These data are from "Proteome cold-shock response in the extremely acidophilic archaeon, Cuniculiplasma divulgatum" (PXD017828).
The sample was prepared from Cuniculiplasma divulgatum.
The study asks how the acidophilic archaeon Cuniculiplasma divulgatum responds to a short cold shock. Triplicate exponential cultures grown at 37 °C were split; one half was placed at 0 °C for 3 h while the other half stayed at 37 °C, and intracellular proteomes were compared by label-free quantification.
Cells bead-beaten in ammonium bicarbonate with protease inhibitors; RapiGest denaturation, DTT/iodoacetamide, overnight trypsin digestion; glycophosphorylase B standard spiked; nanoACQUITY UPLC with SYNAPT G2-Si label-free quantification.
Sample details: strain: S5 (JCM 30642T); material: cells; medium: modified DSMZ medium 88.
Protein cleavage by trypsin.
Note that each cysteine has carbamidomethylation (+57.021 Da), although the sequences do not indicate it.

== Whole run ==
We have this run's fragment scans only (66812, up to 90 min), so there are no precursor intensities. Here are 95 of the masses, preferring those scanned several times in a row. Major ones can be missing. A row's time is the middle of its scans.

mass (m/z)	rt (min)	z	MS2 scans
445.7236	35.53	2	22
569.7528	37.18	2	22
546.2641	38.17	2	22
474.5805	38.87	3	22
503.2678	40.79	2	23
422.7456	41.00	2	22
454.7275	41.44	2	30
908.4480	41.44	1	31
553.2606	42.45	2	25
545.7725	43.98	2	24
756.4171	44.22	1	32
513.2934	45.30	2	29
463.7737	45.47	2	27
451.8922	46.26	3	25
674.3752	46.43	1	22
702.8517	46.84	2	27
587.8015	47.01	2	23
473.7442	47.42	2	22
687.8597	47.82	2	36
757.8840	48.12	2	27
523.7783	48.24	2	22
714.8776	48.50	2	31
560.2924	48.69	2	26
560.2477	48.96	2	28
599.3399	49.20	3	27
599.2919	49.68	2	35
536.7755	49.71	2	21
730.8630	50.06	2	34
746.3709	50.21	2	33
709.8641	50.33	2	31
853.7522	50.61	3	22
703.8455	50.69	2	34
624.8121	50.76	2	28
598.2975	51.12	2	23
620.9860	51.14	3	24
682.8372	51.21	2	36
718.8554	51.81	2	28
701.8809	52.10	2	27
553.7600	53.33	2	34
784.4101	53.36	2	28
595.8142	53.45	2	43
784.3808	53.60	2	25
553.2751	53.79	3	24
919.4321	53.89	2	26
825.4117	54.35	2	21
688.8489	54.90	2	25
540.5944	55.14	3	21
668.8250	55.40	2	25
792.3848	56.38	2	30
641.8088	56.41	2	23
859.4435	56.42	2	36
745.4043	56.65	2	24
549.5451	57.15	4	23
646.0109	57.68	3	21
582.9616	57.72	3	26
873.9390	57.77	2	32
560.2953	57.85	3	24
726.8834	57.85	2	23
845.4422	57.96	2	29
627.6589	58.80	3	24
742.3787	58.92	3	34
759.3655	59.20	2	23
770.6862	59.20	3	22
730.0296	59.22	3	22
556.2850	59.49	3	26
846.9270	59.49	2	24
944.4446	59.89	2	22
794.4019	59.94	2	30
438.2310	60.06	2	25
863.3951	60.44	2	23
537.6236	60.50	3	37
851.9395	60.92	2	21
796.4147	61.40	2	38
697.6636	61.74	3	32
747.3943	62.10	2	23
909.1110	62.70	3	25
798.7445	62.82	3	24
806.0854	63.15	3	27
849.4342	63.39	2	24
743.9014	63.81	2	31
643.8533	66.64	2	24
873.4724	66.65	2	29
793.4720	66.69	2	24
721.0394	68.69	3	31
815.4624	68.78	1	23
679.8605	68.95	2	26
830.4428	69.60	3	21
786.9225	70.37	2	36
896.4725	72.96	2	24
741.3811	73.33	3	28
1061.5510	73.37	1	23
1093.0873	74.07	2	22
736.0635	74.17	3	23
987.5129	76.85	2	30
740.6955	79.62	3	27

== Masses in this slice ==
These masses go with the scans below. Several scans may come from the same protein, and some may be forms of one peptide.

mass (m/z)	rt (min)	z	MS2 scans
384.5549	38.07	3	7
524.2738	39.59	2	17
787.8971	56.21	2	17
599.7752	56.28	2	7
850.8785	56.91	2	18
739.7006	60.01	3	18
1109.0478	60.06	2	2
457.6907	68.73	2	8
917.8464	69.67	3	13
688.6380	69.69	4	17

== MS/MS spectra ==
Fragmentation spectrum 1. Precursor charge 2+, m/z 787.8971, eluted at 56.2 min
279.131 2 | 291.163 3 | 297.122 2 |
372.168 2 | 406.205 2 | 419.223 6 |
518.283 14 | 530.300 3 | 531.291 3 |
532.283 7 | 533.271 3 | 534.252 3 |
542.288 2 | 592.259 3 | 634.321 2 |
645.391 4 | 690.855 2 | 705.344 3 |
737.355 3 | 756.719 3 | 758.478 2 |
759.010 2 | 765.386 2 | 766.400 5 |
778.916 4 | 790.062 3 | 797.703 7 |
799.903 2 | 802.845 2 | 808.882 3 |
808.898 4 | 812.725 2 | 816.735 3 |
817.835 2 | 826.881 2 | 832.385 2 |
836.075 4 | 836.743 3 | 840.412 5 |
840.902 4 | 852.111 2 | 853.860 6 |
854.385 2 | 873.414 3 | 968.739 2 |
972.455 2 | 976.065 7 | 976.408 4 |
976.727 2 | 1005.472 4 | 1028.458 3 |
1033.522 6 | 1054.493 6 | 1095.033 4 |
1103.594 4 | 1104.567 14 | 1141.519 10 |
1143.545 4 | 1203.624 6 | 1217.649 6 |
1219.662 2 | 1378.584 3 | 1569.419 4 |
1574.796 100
Sequences that fit:
1) ELEVATNLLNSDEK	90%
Interpreted peaks:
592.259,y5
705.344,y6 +L
1033.522,y9 +TNL
1104.567,y10 +A
1203.624,y11 +V
542.288,b5
1574.796,prec

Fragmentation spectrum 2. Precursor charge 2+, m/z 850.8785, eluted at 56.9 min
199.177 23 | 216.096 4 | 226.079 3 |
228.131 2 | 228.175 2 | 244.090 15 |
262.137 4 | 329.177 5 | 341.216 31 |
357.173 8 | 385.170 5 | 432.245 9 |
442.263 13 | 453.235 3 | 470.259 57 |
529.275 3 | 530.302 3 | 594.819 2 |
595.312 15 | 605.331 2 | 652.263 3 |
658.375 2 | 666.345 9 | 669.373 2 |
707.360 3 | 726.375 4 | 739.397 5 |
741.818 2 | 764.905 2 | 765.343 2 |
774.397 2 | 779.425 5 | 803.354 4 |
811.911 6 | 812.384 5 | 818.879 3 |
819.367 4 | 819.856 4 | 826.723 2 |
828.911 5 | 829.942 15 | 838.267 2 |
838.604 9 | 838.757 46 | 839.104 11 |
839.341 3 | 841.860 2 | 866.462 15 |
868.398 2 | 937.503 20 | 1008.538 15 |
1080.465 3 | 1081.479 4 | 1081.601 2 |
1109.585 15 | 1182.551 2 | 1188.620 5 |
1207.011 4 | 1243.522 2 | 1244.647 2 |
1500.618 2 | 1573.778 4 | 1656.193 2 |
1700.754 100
Sequences that fit:
1) SIQEYEWIECESK	90%
Interpreted peaks:
652.263,y5
765.343,y6 +I
1080.465,y8 +EW
1243.522,y9 +Y
1500.618,y11 +QE
329.177,b3 +SIQ
741.818,y11-H2O^2
841.860,prec-H2O^2

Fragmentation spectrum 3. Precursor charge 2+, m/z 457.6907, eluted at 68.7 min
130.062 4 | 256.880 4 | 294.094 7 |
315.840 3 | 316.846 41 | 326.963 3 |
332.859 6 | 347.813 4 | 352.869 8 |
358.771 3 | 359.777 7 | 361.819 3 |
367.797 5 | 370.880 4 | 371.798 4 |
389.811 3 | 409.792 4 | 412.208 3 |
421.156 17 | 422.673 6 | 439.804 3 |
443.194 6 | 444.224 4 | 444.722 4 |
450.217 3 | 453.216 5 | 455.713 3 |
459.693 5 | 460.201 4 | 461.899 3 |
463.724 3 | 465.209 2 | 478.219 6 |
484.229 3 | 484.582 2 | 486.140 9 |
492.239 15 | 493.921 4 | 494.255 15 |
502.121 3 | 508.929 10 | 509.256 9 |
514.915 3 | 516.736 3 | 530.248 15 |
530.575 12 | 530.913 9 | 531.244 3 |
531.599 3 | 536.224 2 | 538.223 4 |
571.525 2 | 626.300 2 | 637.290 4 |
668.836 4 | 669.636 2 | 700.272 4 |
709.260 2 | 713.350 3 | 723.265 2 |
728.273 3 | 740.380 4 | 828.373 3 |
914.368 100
Sequences that fit:
1) CSSGGFGSR	50%
2) other	50%
Interpreted peaks: none

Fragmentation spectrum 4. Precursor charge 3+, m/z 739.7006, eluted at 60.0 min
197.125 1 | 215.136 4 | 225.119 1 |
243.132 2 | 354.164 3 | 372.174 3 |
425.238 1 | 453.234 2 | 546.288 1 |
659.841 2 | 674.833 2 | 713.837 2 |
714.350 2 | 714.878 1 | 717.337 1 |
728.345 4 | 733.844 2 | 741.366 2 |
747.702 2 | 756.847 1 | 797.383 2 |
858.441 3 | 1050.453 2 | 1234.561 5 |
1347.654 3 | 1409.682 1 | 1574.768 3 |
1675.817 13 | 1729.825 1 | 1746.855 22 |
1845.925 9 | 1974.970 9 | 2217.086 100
Against scan 1, the neutral mass is about 642.30 Da heavier. Moved by the same mass: that scan's y5 to 1234.561 (y10 here), y6 to 1347.654 (y11 here), y9 to 1675.817 (y14 here), y10 to 1746.855 (y15 here), y11 to 1845.925 (y16 here).
Sequences that fit:
1) ELEVATNLLNSDEKDLEER	90%
Interpreted peaks:
546.288,y4
1234.561,y10
1347.654,y11 +L
1574.768,y13 +NL
1675.817,y14 +T
1746.855,y15 +A
1845.925,y16 +V
1974.970,y17 +E
243.132,b2 +EL
372.174,b3 +E
1729.825,y15-NH3
354.164,b3-H2O
453.234,b4-H2O
215.136,a2
2217.086,prec

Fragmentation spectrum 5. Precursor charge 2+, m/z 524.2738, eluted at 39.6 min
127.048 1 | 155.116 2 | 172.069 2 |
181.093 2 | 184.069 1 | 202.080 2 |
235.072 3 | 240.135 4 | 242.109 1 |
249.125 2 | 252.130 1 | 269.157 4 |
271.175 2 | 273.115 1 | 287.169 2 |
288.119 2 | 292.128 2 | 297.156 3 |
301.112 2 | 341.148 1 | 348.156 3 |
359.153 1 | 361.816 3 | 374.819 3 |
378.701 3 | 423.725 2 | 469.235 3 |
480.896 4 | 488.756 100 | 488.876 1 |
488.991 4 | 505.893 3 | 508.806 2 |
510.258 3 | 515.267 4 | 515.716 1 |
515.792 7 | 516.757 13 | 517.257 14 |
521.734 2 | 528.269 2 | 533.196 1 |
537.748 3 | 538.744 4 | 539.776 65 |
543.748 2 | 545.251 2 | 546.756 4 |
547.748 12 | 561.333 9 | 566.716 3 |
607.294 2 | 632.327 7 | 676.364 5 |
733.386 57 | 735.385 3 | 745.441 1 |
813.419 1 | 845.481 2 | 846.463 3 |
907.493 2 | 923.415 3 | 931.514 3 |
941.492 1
Sequences that fit:
1) GGSIGDSVTVR	90%
Interpreted peaks:
561.333,y5
676.364,y6 +D
733.386,y7 +G
846.463,y8 +I
202.080,b3 +GGS
184.069,b3-H2O
297.156,b4-H2O
515.267,prec-H2O^2
359.153,int GDSV

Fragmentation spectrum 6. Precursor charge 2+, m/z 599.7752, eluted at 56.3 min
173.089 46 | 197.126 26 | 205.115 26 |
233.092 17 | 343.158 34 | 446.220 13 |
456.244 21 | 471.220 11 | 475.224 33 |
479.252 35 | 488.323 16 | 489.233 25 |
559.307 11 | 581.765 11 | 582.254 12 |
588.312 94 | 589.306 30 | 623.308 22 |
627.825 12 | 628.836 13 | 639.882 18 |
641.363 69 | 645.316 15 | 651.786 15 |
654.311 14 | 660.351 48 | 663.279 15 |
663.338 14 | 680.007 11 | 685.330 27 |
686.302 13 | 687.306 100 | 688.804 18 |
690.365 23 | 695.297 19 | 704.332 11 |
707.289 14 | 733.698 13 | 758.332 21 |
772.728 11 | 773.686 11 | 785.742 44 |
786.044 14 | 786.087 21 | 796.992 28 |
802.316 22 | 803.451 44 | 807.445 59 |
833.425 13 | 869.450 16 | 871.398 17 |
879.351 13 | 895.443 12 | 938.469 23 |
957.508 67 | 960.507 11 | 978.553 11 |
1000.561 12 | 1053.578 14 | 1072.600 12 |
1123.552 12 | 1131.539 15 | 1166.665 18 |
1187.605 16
Sequences that fit:
1) EMMFTIDSPK	90%
Interpreted peaks:
446.220,y4
559.307,y5 +I
660.351,y6 +T
938.469,y8 +MF
233.092,a2

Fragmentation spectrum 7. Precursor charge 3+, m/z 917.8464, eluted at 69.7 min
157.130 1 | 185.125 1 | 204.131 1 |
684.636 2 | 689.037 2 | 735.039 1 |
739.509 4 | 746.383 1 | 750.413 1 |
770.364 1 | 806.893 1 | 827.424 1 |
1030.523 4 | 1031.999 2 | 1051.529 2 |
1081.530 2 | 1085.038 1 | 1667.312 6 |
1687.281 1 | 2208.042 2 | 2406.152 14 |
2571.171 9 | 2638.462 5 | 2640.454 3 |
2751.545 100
Sequences that fit:
1) IASEDGIHSANFTDSIILKPVIIAVK	60%
2) other	40%
Interpreted peaks:
739.509,y7
2638.462,y25
185.125,b2 +IA
157.130,a2
2751.545,prec

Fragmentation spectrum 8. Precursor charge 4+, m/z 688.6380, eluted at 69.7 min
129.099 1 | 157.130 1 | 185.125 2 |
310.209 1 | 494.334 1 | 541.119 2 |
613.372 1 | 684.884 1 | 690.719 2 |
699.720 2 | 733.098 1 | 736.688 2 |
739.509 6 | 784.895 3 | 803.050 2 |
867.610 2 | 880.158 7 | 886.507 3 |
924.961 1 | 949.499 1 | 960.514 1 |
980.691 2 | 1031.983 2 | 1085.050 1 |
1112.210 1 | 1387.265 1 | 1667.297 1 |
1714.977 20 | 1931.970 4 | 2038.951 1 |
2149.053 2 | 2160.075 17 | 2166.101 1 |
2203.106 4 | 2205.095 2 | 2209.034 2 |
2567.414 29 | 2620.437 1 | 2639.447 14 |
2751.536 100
Sequences that fit:
1) IASEDGIHSANFTDSIILKPVIIAVK	60%
2) other	40%
Interpreted peaks:
739.509,y7
867.610,y8 +K
980.691,y9 +L
2567.414,y24
880.158,y25^3 +A
2620.437,y25-H2O
2751.536,prec

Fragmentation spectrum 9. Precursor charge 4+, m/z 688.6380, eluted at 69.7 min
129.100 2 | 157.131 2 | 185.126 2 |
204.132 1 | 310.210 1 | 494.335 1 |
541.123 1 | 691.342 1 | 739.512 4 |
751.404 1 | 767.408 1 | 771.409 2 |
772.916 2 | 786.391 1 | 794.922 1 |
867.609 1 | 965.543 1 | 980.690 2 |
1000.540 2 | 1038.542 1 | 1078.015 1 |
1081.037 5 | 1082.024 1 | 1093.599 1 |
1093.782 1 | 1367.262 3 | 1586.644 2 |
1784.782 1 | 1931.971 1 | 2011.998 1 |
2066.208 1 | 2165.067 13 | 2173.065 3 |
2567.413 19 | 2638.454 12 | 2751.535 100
Sequences that fit:
1) IASEDGIHSANFTDSIILKPVIIAVK	90%
Interpreted peaks:
739.512,y7
867.609,y8 +K
980.690,y9 +L
1093.782,y10 +I
2066.208,y19
2567.413,y24
2638.454,y25 +A
185.126,b2 +IA
157.131,a2
2751.535,prec
494.335,int PVIIA

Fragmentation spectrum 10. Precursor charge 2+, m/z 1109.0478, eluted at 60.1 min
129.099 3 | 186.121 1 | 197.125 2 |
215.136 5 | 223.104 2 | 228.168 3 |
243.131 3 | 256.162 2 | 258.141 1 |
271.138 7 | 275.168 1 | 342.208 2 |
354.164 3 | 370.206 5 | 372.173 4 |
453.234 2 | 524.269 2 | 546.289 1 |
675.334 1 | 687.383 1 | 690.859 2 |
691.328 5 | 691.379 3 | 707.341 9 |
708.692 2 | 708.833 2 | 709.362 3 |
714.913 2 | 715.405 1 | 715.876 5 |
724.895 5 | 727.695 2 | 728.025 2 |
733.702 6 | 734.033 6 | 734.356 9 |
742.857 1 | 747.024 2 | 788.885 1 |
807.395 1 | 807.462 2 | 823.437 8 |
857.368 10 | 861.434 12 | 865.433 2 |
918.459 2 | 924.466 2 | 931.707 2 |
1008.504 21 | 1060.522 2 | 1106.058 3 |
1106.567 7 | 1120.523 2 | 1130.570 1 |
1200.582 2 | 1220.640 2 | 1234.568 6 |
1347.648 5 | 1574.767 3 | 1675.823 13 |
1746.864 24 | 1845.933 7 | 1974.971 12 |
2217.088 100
The same neutral mass as scan 4, at another charge and at about the same time. Shared peaks include that scan's y4, y10, y11, y13, y14, y15, y16 and y17.
Sequences that fit:
1) ELEVATNLLNSDEKDLEER	99%
Interpreted peaks:
546.289,y4
918.459,y7 +EKD
1120.523,y9 +SD
1234.568,y10 +N
1347.648,y11 +L
1574.767,y13 +NL
1675.823,y14 +T
1746.864,y15 +A
1845.933,y16 +V
1974.971,y17 +E
243.131,b2 +EL
372.173,b3 +E
865.433,y15-NH3^2
354.164,b3-H2O
453.234,b4-H2O
524.269,b5-H2O
215.136,a2
2217.088,prec

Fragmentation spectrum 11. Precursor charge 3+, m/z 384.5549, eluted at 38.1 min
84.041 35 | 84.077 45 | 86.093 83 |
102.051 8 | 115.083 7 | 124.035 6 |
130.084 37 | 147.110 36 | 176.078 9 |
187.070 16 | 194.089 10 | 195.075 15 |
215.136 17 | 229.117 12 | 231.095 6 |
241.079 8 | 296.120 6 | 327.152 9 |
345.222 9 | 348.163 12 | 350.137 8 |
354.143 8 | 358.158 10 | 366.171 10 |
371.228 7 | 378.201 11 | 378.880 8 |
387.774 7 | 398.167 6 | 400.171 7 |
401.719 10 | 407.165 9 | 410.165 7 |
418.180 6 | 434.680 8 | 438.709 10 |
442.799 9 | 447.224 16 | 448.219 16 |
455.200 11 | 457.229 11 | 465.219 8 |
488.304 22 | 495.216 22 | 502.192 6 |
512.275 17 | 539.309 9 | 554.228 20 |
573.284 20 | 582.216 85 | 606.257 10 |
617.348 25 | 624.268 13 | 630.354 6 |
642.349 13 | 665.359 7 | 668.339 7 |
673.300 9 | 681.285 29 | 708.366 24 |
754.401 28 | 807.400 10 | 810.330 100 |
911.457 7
Sequences that fit:
1) KLELEGHAVR	90%
Interpreted peaks:
345.222,y3 +AVR
539.309,y5 +GH
668.339,y6 +E
512.275,y9^2 +LEL
371.228,b3 +KLE
447.224,y8-NH3^2
378.880,prec-NH3^3

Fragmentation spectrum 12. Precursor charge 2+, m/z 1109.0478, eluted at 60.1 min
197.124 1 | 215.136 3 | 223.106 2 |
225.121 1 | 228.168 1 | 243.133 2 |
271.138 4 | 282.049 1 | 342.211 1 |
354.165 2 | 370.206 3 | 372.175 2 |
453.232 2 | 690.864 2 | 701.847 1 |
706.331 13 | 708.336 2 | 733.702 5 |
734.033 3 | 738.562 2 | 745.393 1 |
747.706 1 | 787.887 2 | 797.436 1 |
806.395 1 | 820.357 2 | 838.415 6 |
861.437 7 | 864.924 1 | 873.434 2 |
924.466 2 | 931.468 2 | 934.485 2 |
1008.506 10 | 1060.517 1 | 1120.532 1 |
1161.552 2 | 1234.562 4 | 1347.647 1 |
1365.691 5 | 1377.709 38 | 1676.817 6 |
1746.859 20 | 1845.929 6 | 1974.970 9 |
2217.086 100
Same precursor as scan 10 and at about the same time. Shared peaks include scan 10's b2, b3, y10, y11, y15, y16 and y17.
Sequences that fit:
1) ELEVATNLLNSDEKDLEER	90%
Interpreted peaks:
1234.562,y10
1347.647,y11 +L
787.887,y13^2 +NL
838.415,y14^2 +T
1746.859,y15 +A
1845.929,y16 +V
1974.970,y17 +E
243.133,b2 +EL
372.175,b3 +E
864.924,y15-H2O^2
354.165,b3-H2O
2217.086,prec

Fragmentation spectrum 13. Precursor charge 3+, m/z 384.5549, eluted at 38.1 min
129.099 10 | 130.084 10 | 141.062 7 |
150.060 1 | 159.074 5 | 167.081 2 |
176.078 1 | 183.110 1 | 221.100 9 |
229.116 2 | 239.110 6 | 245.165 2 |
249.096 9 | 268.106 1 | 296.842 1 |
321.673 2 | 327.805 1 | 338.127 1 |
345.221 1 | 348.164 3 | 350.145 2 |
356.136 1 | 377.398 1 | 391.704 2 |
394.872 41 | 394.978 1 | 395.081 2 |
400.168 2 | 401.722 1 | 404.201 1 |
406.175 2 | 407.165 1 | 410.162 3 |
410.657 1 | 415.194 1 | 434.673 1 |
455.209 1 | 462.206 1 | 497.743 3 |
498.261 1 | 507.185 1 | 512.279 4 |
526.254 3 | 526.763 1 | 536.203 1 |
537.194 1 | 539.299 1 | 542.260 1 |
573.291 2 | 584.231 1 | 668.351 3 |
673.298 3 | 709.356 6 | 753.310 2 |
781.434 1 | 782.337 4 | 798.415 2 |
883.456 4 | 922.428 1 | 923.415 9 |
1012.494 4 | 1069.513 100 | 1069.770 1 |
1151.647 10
Same precursor as scan 11 and at about the same time. Shared peaks include that scan's y3, y5, y6 and y9^2.
Sequences that fit:
1) KLELEGHAVR	90%
Interpreted peaks:
345.221,y3 +AVR
539.299,y5 +GH
668.351,y6 +E
781.434,y7 +L
512.279,y9^2 +LE
1151.647,prec

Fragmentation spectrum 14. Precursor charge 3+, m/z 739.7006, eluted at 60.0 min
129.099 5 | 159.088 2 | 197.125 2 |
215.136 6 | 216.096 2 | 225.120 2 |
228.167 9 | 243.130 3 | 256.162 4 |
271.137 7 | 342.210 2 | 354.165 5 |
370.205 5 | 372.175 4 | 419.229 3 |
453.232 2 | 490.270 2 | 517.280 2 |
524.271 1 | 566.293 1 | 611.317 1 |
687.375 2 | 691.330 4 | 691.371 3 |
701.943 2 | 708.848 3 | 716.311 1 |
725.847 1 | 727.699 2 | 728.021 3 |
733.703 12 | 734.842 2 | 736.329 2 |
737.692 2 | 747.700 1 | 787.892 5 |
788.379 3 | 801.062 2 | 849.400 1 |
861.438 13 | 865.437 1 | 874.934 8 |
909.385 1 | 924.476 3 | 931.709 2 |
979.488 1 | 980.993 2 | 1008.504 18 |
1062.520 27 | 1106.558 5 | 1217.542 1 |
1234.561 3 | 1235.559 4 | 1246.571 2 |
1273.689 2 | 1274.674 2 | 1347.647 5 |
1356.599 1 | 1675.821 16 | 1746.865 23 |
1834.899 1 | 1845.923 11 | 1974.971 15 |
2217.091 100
The same precursor as scan 4 and at about the same time. Recurring here: scan 4's b3, y10, y11, y14, y15, y16 and y17.
Sequences that fit:
1) ELEVATNLLNSDEKDLEER	90%
Interpreted peaks:
1234.561,y10
1347.647,y11 +L
787.892,y13^2 +NL
1675.821,y14 +T
1746.865,y15 +A
1845.923,y16 +V
1974.971,y17 +E
372.175,b3 +ELE
1217.542,y10-NH3
979.488,y17-NH3^2
354.165,b3-H2O
453.232,b4-H2O
524.271,b5-H2O
215.136,a2
733.703,prec-H2O^3
2217.091,prec
1235.559,y10 13C

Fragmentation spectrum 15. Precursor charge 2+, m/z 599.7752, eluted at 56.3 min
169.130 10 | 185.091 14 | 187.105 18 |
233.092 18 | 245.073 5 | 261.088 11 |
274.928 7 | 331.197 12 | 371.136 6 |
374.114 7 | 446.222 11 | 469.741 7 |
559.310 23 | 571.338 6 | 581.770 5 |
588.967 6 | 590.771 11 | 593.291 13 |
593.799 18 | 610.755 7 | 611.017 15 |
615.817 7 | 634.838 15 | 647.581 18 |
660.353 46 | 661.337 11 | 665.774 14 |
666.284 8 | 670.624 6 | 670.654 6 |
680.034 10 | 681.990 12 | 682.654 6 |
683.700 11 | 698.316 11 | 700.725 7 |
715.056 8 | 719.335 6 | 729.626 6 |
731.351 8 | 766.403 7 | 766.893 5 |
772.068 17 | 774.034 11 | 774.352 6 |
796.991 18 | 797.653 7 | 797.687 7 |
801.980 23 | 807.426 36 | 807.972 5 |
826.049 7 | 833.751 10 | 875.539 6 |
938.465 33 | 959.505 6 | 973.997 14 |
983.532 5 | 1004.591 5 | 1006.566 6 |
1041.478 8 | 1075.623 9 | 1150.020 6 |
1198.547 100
Same precursor as scan 6 and at about the same time. Shared peaks include that scan's y4, y5, y6 and y8.
Sequences that fit:
1) EMMFTIDSPK	99%
Interpreted peaks:
331.197,y3 +SPK
446.222,y4 +D
559.310,y5 +I
660.353,y6 +T
807.426,y7 +F
938.465,y8 +M
469.741,y8^2
261.088,b2 +EM
374.114,b3-H2O
233.092,a2
590.771,prec-H2O^2
1198.547,prec

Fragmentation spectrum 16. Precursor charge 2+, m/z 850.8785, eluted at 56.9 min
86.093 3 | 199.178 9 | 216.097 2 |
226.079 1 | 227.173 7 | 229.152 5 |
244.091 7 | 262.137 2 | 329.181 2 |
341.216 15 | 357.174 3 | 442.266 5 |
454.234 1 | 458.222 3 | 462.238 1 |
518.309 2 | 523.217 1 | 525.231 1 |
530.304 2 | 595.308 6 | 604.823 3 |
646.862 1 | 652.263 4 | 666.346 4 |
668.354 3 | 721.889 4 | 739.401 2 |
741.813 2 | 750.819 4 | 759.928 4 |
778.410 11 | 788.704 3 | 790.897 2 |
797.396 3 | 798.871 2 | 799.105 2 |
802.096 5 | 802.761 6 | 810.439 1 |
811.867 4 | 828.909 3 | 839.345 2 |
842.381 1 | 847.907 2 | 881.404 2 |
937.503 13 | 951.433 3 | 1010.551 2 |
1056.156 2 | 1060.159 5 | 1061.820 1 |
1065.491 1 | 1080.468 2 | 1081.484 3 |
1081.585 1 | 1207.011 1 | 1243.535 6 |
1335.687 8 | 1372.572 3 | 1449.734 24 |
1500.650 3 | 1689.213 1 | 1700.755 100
Same precursor as scan 2 and at about the same time. Recurring here: that scan's b3, y5, y8, y9 and y11.
Sequences that fit:
1) SIQEYEWIECESK	90%
Interpreted peaks:
523.217,y4
652.263,y5 +E
951.433,y7 +WI
1080.468,y8 +E
1243.535,y9 +Y
1372.572,y10 +E
1500.650,y11 +Q
750.819,y11^2
329.181,b3 +SIQ
458.222,b4 +E
741.813,y11-H2O^2
1700.755,prec

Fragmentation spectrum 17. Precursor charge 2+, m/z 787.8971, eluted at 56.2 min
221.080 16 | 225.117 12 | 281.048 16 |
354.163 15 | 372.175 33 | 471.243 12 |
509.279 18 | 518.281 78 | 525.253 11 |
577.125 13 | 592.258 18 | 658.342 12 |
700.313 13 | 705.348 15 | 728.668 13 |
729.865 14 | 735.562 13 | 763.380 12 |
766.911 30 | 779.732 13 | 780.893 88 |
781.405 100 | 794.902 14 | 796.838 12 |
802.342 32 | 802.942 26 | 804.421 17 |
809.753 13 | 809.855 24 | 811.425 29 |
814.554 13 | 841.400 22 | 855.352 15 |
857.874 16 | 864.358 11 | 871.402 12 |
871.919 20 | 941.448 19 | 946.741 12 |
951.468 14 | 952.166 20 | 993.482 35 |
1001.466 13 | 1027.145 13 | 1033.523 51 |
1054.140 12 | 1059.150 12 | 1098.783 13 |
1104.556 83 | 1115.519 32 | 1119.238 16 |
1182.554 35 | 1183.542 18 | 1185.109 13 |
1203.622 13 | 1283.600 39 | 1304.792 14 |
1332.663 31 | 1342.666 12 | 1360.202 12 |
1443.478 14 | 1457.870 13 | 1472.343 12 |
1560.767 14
Same precursor as scan 1 and at about the same time. The peaks in common include scan 1's y5, y6, y9, y10 and y11.
Sequences that fit:
1) ELEVATNLLNSDEK	90%
Interpreted peaks:
592.258,y5
705.348,y6 +L
1033.523,y9 +TNL
1104.556,y10 +A
1203.622,y11 +V
1332.663,y12 +E
372.175,b3 +ELE
471.243,b4 +V
354.163,b3-H2O

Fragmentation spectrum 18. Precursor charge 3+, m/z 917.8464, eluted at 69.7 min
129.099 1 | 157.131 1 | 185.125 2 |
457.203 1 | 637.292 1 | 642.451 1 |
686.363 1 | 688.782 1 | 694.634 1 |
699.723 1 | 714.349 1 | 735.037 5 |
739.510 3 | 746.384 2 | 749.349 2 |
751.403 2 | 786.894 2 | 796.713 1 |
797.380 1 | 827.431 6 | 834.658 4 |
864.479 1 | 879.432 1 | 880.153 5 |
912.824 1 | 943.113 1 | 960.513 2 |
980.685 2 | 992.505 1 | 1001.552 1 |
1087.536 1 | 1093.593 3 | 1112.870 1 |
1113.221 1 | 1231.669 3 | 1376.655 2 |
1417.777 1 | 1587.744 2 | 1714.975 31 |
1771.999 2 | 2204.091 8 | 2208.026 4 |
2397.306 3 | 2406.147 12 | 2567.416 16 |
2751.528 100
Same neutral mass as scan 9, in a different charge state and at about the same time. Recurring here: that scan's b2, y7, y9 and y24.
Sequences that fit:
1) IASEDGIHSANFTDSIILKPVIIAVK	60%
2) other	40%
Interpreted peaks:
642.451,y6
739.510,y7 +P
980.685,y9 +LK
2567.416,y24
880.153,y25^3 +A
185.125,b2 +IA
1231.669,y23-H2O^2
157.131,a2
2751.528,prec

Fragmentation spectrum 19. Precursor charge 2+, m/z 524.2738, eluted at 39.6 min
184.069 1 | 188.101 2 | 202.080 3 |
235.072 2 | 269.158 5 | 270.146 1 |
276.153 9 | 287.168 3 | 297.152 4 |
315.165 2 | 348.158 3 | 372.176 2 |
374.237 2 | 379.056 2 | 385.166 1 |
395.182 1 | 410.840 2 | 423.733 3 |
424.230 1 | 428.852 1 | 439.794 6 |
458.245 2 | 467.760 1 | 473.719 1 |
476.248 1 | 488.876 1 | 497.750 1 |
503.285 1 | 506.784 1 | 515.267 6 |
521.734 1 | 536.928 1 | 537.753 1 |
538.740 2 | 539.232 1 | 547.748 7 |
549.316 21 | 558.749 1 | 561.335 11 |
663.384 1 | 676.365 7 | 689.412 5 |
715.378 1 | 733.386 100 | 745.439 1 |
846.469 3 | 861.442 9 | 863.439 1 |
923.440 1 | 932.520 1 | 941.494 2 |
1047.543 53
Same precursor as scan 5 and at about the same time. Shared peaks include scan 5's b3, y5, y6, y7 and y8.
Sequences that fit:
1) GGSIGDSVTVR	90%
Interpreted peaks:
561.335,y5
676.365,y6 +D
733.386,y7 +G
846.469,y8 +I
423.733,y8^2
202.080,b3 +GGS
315.165,b4 +I
715.378,y7-H2O
458.245,y9-H2O^2
184.069,b3-H2O
297.152,b4-H2O
515.267,prec-H2O^2
1047.543,prec

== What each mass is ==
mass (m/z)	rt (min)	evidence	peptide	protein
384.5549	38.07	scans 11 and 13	KLELEGHAVR	Transcription elongation factor Spt5 (A0A1N5SGR9)
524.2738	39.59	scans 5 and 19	GGSIGDSVTVR	Transcription elongation factor Spt5 (A0A1N5SGR9)
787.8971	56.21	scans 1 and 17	ELEVATNLLNSDEK	Transcription elongation factor Spt5 (A0A1N5SGR9)
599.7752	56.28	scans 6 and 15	EMMFTIDSPK	Transcription elongation factor Spt5 (A0A1N5SGR9)
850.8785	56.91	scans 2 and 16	SIQEYEWIECESK	Transcription elongation factor Spt5 (A0A1N5SGR9)
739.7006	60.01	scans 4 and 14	ELEVATNLLNSDEKDLEER	Transcription elongation factor Spt5 (A0A1N5SGR9)
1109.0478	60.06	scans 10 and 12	ELEVATNLLNSDEKDLEER	Transcription elongation factor Spt5 (A0A1N5SGR9)
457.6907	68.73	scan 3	CSSGGFGSR (uncertain)	-
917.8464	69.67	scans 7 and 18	IASEDGIHSANFTDSIILKPVIIAVK (uncertain)	Transcription elongation factor Spt5 (A0A1N5SGR9), if the peptide is right
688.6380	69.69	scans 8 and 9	IASEDGIHSANFTDSIILKPVIIAVK	Transcription elongation factor Spt5 (A0A1N5SGR9)

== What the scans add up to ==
- Scans 1, 2, 4, 5, 6, 9, 10, 11, 12, 13, 14, 15, 16, 17 and 19: 7 peptides of Transcription elongation factor Spt5 (CPM_0190, A0A1N5SGR9). These scans cover residues 2-14, 82-112, 115-140 and 146-164 of its 293 residues. Scans 7, 8 and 18 may belong here too.